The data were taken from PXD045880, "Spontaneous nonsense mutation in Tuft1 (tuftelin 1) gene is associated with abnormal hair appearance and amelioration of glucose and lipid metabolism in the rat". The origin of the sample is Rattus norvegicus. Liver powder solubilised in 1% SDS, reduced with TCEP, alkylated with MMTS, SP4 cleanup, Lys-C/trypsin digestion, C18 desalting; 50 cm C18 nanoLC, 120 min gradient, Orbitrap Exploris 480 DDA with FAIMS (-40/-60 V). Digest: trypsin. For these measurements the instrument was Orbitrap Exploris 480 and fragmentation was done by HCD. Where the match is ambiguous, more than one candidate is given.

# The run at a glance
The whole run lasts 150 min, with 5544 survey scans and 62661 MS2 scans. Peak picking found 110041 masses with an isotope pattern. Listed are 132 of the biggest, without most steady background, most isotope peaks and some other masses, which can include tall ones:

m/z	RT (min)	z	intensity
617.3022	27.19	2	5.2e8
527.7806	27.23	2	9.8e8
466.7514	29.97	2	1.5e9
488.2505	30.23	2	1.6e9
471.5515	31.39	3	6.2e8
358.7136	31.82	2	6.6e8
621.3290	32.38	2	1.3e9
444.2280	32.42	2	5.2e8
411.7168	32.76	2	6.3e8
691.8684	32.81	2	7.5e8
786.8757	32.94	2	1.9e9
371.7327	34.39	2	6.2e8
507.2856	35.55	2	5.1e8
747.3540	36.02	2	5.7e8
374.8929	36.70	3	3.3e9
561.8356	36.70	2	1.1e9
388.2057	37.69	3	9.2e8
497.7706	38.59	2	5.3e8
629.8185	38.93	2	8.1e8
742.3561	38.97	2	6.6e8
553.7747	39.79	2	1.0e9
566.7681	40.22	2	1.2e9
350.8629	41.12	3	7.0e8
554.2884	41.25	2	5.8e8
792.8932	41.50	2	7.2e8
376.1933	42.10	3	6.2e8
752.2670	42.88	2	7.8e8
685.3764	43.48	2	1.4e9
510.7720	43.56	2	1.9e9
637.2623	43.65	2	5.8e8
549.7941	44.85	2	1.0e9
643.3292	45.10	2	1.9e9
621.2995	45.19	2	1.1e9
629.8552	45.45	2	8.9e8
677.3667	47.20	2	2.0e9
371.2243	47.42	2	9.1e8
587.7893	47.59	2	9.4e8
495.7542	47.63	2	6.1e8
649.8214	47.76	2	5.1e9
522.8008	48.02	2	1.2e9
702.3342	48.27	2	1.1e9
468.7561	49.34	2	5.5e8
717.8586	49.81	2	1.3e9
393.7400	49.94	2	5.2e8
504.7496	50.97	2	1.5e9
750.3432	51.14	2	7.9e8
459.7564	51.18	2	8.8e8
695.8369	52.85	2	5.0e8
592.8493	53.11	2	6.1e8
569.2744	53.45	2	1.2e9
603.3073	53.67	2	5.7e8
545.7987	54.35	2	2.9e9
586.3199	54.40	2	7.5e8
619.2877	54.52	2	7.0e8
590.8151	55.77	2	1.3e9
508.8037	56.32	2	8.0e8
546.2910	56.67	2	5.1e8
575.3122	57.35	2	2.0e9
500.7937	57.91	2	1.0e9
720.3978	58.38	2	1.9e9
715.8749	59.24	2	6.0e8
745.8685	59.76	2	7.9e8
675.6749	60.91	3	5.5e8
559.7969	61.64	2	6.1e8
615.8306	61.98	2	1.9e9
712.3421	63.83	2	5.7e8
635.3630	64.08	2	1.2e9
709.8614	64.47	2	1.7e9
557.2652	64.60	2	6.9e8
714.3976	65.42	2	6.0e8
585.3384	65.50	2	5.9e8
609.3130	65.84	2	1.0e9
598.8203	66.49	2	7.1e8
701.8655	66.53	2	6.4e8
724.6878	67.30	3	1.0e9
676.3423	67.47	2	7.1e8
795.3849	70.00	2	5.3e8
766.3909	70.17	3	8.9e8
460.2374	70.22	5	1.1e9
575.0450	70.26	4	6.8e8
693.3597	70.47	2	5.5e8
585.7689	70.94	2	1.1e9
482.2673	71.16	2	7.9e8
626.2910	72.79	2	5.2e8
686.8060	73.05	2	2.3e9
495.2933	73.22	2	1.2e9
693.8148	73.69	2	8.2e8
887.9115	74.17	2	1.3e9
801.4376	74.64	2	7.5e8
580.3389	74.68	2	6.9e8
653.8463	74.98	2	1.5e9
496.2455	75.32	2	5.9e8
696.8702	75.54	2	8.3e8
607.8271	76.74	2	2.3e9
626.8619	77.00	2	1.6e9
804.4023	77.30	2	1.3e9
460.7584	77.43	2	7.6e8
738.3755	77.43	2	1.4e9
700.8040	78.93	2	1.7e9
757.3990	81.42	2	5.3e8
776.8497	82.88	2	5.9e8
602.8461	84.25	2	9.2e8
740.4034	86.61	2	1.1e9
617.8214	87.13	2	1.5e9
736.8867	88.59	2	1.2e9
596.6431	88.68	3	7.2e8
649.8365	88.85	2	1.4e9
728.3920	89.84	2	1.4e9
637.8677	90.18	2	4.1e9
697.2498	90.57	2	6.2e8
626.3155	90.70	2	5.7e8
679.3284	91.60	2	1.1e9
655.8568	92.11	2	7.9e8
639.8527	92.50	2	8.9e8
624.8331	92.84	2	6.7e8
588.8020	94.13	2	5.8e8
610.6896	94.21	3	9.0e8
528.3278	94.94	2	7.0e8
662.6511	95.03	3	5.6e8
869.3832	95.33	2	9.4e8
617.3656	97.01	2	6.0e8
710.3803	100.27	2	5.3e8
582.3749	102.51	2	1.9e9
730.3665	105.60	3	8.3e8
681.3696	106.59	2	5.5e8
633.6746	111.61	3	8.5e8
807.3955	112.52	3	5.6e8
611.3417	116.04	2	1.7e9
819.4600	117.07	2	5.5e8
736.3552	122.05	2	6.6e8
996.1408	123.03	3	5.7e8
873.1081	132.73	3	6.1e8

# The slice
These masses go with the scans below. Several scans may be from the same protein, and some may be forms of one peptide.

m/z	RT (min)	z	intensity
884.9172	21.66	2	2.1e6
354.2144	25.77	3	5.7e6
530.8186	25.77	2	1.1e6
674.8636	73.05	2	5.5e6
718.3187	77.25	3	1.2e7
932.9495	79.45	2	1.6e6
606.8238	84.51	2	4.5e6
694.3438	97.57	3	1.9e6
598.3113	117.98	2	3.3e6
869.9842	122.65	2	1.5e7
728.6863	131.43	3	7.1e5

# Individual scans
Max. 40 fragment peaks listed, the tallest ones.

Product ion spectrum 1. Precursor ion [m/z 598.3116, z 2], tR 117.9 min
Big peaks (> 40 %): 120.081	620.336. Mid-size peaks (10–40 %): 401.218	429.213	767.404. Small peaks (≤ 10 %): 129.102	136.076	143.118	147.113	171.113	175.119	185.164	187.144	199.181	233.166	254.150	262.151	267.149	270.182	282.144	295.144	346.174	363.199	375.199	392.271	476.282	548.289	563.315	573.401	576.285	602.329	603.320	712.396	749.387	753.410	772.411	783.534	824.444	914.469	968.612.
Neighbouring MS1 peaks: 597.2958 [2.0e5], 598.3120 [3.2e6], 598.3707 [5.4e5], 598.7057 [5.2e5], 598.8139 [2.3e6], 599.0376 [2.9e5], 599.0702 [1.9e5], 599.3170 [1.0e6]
Peak assignments:
y1 +R	175.119
y2 +S	262.151
y3 +T	363.199
y4 +L	476.282
y5 +S	563.315
y6 +G	620.336
y7 +F	767.404
y8 +F	914.469
b3 +(-17.03)-QGL	282.144
b4 +F	429.213
b5 +F	576.285
y3-NH3	346.174
y6-H2O	602.329
y7-H2O	749.387
y7-H2O^2+	375.199
a3	254.150
a4	401.218
a5	548.289
int(FF-CO)	267.149
int(FF)	295.144
imm(F)	120.081
Putative IDs:
* (-17.03)-QGLFFGSLTSR | 99%
Source protein: Mitochondrial import inner membrane translocase subunit TIM50 (Timm50, D3ZJX5)
Probable second peptide in the scan: VAVLGASGGIGQPLSLLLK (3+), giving y1 147.113, b2 171.113, b3 270.182, y5 573.401, b9 712.396, y7 783.534, y9 968.612

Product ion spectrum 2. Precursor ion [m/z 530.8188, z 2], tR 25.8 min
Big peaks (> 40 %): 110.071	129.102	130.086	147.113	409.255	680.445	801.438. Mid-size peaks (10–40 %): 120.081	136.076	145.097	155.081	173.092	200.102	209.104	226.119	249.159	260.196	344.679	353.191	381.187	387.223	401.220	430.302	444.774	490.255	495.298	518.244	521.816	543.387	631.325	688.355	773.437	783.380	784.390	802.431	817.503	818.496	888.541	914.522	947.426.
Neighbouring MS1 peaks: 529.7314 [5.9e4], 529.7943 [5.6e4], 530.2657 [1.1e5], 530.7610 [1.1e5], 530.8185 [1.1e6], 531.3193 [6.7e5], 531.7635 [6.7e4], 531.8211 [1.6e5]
Peak assignments:
y1 +K	147.113
y2 +L	260.196
y4 +GL	430.302
y5 +L	543.387
y6 +H	680.445
y7 +H	817.503
y7^2+	409.255
y8 +A	888.541
y8^2+	444.774
y9^2+ +T	495.298
b2 +AT	173.092
b4 +AH	381.187
b5 +H	518.244
b6 +L	631.325
b7 +G	688.355
b7^2+	344.679
b8 +L	801.438
b8^2+	401.220
b9 +L	914.522
y1-H2O	129.102
y1-NH3	130.086
b2-H2O	155.081
b3-H2O	226.119
a2	145.097
a4	353.191
a5	490.255
a8	773.437
parent-H2O^2+	521.816
int(AH)	209.104
imm(H)	110.071
Putative IDs:
* ATAHHLGLLK | 99%
Source protein: Developmentally-regulated GTP-binding protein 1 (Drg1, Q5I0F0)

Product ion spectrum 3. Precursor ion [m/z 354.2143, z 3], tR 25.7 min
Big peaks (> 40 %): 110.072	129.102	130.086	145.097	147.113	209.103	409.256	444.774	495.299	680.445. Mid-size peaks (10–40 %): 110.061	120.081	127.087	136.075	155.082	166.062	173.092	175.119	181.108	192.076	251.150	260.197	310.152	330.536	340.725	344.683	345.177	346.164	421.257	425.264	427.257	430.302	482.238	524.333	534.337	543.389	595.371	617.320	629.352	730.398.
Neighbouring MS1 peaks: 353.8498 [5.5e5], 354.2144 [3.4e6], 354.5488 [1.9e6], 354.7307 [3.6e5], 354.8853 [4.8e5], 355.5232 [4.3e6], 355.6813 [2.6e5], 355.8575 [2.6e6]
Same neutral mass as scan 2, at another charge and at about the same time. The peaks in common include that scan's y1, y2, y4, y5, y6, y7^2+, y8^2+ and y9^2+.
Peak assignments:
y1 +K	147.113
y2 +L	260.197
y4 +GL	430.302
y5 +L	543.389
y6 +H	680.445
y6^2+	340.725
y7^2+ +H	409.256
y8^2+ +A	444.774
y9^2+ +T	495.299
y9^3+	330.536
b2 +AT	173.092
b7^2+	344.683
y1-H2O	129.102
y1-NH3	130.086
b2-H2O	155.082
a2	145.097
int(AH-CO)	181.108
int(AH)	209.103
int(HL)	251.150
int(TAH)	310.152
int(AHH)	346.164
int(HLGL)	421.257
imm(H)	110.072
Putative IDs:
* ATAHHLGLLK | 99%
Source protein: Developmentally-regulated GTP-binding protein 1 (Drg1, Q5I0F0)

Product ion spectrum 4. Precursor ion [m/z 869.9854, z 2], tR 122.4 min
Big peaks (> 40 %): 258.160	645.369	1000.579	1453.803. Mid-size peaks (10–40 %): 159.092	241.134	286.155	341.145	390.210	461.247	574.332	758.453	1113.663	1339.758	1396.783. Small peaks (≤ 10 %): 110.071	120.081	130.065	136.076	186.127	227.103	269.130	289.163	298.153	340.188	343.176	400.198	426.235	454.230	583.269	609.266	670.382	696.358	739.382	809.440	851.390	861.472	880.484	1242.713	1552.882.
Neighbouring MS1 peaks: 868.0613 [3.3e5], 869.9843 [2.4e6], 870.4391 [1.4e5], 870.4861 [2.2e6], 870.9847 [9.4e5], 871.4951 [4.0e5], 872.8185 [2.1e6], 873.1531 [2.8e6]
Peak assignments:
y3 +GGR	289.163
y4 +T	390.210
y5 +A	461.247
y6 +I	574.332
y7 +A	645.369
y8 +I	758.453
y10 +EL	1000.579
y11 +I	1113.663
y12 +E	1242.713
y13 +P	1339.758
y13^2+	670.382
y14 +G	1396.783
y15 +G	1453.803
y16 +V	1552.882
b2 +WV	286.155
b3 +G	343.176
b4 +G	400.198
b7 +PEI	739.382
a2	258.160
parent-NH3^2+	861.472
int(PE)	227.103
int(PEI)	340.188
int(GGPE)	341.145
imm(W)	159.092
Putative IDs:
* WVGGPEIELIAIATGGR | 99%
Source protein: T-complex protein 1 subunit epsilon (Cct5, Q68FQ0)

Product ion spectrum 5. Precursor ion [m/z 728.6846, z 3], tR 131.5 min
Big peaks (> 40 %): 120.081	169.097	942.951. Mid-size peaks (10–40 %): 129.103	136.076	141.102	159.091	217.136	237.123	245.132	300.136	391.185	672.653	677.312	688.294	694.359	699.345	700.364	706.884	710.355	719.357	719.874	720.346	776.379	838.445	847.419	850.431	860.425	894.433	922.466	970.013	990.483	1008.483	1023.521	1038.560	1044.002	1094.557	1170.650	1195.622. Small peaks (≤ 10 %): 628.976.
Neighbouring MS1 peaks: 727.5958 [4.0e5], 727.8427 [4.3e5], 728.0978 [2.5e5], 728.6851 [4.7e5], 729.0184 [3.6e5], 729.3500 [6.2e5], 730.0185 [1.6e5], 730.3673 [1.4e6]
Peak assignments:
y6	677.312
y7 +V	776.379
y8 +A	847.419
y1-H2O	129.103
imm(Y)	136.076
Putative IDs:
* VVYGGGAAEISC(+45.99)ALAVSQEADK | 60%
Source protein: T-complex protein 1 subunit epsilon (Cct5, Q68FQ0), if the peptide is right

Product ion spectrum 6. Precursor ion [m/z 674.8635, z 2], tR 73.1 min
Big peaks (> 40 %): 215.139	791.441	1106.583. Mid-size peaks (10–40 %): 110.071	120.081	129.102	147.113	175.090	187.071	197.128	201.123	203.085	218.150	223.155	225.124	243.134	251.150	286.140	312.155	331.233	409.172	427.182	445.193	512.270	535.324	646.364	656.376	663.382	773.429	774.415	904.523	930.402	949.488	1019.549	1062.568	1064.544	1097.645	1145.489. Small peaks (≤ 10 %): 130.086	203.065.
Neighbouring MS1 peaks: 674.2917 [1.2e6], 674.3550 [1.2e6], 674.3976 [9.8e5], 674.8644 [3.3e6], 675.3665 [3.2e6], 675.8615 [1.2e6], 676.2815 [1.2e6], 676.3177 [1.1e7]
Peak assignments:
y1 +K	147.113
y2 +A	218.150
y3 +L	331.233
y5 +GF	535.324
y6 +Q	663.382
y7 +Q	791.441
y8 +I	904.523
y9 +D	1019.549
y10 +S	1106.583
b2 +EL	243.134
b4 +SD	445.193
y1-H2O	129.102
y1-NH3	130.086
y2-NH3	201.123
y7-NH3	774.415
b2-H2O	225.124
b3-H2O	312.155
b4-H2O	427.182
a2	215.139
int(SD)	203.065
imm(F)	120.081
Putative IDs:
* ELSDIQQGFLAK | 99%
Source protein: BAG family molecular chaperone regulator 1 (Bag1, B0K019)

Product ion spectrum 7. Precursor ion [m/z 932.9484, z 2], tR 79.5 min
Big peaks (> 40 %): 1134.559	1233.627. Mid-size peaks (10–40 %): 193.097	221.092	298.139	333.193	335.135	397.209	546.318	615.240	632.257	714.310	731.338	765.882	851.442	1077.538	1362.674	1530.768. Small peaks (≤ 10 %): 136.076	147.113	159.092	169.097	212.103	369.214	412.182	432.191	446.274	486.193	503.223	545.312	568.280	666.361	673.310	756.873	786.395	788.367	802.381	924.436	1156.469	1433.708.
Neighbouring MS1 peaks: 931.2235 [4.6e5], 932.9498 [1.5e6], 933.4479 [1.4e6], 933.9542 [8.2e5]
Peak assignments:
y1 +K	147.113
y2 +W	333.193
y3 +L	446.274
y5 +GY	666.361
y7 +GQ	851.442
y9 +PE	1077.538
y10 +G	1134.559
y11 +V	1233.627
y12 +E	1362.674
y13 +A	1433.708
y14 +P	1530.768
y14^2+	765.882
b2 +GY	221.092
b3 +N	335.135
b4 +P	432.191
b5 +A	503.223
b7 +EV	731.338
y14-H2O^2+	756.873
b6-NH3	615.240
b7-NH3	714.310
a2	193.097
parent-NH3^2+	924.436
int(PA)	169.097
int(NP)	212.103
int(PAE)	298.139
int(PAEV)	397.209
int(NPAE)	412.182
imm(Y)	136.076
imm(W)	159.092
Putative IDs:
* GYNPAEVGPEGQGYLWK | 99%
Source protein: Translation initiation factor eIF2B subunit epsilon (Eif2b5, Q64350)

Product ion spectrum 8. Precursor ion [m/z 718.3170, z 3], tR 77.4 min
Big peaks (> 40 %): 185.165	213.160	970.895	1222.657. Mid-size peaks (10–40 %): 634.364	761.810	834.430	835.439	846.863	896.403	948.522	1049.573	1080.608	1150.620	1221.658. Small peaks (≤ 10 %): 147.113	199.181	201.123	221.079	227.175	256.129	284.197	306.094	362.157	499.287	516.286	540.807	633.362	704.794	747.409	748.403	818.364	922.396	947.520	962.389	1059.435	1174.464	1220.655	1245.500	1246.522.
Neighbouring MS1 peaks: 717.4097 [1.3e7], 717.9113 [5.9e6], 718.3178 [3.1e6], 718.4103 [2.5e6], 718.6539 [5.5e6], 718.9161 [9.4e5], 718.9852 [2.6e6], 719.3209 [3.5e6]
Peak assignments:
y4	516.286
y7 +C(+45.99)QE	922.396
y8 +H	1059.435
y9 +D	1174.464
y10 +A	1245.500
y11^2+ +Y	704.794
y12^2+ +N	761.810
y13^2+ +L	818.364
y14^2+ +G	846.863
y15^2+ +V	896.403
y16^2+ +C(+45.99)	970.895
b2 +VI	213.160
b3 +C(+45.99)	362.157
y16-NH3^2+	962.389
a2	185.165
int(C(+45.99)VG)	306.094
Putative IDs:
* VIC(+45.99)VGLNYADHC(+45.99)QEQNVR | 99%
Source protein: Oxaloacetate tautomerase Fahd2a, mitochondrial (Fahd2a, B2RYW9)

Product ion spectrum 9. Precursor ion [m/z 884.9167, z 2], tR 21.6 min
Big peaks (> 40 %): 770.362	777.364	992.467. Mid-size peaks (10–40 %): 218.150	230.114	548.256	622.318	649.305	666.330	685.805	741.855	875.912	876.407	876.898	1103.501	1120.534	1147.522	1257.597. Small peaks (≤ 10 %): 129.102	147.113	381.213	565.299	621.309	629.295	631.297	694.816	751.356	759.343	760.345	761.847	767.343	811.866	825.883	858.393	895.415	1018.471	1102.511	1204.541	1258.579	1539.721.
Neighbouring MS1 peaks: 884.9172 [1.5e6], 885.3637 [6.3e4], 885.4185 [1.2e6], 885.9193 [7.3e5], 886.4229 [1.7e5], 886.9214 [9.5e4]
Peak assignments:
y1 +K	147.113
y2 +A	218.150
y3 +Y	381.213
y5 +PS	565.299
y6 +G	622.318
y7 +E	751.356
y9 +GS	895.415
y10 +P	992.467
y11 +Q	1120.534
y12 +H	1257.597
y12^2+	629.295
y14^2+ +PQ	741.855
y15 +G	1539.721
y15^2+	770.362
b2 +TQ	230.114
b6	649.305
b7 +Q	777.364
b10 +PGS	1018.471
b11 +E	1147.522
b12 +G	1204.541
b14^2+ +PS	694.816
b16^2+ +YA	811.866
y1-H2O	129.102
y11-H2O	1102.511
y11-NH3	1103.501
y15-NH3^2+	761.847
y16-NH3^2+	825.883
b6-H2O	631.297
b7-NH3	760.345
b14-H2O^2+	685.805
b15-H2O^2+	767.343
a6	621.309
parent-H2O^2+	875.912
parent-NH3^2+	876.407
Putative IDs:
* TQGPQHQPGSEGPSYAK | 99%
Source protein: Mitochondrial import inner membrane translocase subunit TIM50 (Timm50, D3ZJX5)

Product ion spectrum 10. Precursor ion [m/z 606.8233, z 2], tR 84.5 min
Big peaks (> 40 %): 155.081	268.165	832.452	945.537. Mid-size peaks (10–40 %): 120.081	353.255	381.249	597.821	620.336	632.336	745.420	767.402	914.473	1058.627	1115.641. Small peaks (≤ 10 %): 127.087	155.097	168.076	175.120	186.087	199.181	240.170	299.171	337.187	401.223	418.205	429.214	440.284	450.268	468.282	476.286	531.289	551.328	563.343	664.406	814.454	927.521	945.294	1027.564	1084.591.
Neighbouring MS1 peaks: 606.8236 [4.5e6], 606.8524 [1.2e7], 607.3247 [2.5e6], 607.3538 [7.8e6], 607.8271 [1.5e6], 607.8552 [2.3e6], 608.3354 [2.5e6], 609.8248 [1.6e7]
Compared with scan 1, this peptide measures about 17.02 Da heavier. Shared peaks include scan 1's y1, y4, y6, y7 and y8. Shifted by that mass: that scan's b3 to 299.171.
Peak assignments:
y1 +R	175.120
y4 +LTS	476.286
y6 +GS	620.336
y7 +F	767.402
y8 +F	914.473
y9 +L	1027.564
y10 +G	1084.591
b2 +QG	186.087
b3 +L	299.171
b2-H2O	168.076
b4-NH3	429.214
b8-H2O	832.452
parent-H2O^2+	597.821
imm(F)	120.081
Putative IDs:
* QGLFFGSLTSR | 99%
Source protein: Mitochondrial import inner membrane translocase subunit TIM50 (Timm50, D3ZJX5)

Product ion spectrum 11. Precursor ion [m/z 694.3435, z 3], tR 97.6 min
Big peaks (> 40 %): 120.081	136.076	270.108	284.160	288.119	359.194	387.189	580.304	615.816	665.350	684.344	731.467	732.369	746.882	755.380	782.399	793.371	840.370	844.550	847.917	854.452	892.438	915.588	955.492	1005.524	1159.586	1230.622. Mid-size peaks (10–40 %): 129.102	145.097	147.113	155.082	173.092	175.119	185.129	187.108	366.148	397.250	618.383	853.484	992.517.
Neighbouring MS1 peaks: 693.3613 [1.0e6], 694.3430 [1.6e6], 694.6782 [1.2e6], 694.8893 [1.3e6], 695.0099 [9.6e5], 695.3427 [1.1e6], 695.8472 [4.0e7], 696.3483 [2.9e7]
Peak assignments:
y1 +R	175.119
y6	684.344
y7 +A	755.380
y8 +V	854.452
y9 +T	955.492
y11 +GF	1159.586
y12 +A	1230.622
y12^2+	615.816
y13^2+ +V	665.350
y14^2+ +Y	746.882
y15^2+ +A	782.399
y16^2+ +M	847.917
b2 +AT	173.092
b3 +D	288.119
b4 +V	387.189
b2-H2O	155.082
b3-H2O	270.108
a2	145.097
a4	359.194
int(VS)	187.108
int(MAY)	366.148
imm(F)	120.081
imm(Y)	136.076
Putative IDs:
* ATDVMAYVAGFTVAHDVSAR | 99%
Source protein: Oxaloacetate tautomerase Fahd2a, mitochondrial (Fahd2a, B2RYW9)
Probable second peptide in the scan: TDEQALLSSILAK (2+), giving y1 147.113, y6 618.383, y7 731.467, y8 844.550, y9 915.588

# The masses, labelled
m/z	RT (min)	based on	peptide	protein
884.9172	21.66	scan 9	TQGPQHQPGSEGPSYAK	Timm50
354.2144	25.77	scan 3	ATAHHLGLLK	Drg1
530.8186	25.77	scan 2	ATAHHLGLLK	Drg1
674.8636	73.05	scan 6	ELSDIQQGFLAK	Bag1
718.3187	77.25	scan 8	VIC(+45.99)VGLNYADHC(+45.99)QEQNVR	Fahd2a
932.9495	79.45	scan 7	GYNPAEVGPEGQGYLWK	Eif2b5
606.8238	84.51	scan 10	QGLFFGSLTSR	Timm50
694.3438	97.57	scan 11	ATDVMAYVAGFTVAHDVSAR	Fahd2a
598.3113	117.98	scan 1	(-17.03)-QGLFFGSLTSR	Timm50
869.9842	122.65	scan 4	WVGGPEIELIAIATGGR	Cct5
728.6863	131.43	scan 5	VVYGGGAAEISC(+45.99)ALAVSQEADK (uncertain)	Cct5, if the peptide is right

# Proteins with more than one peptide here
- Scans 1, 9 and 10: 2 peptides of Mitochondrial import inner membrane translocase subunit TIM50 (Timm50, D3ZJX5). These scans cover residues 48-64 and 336-346 of its 354 residues.
- Scans 8 and 11: 2 peptides of Oxaloacetate tautomerase Fahd2a, mitochondrial (Fahd2a, B2RYW9). These scans cover residues 108-125 and 175-194 of its 313 residues.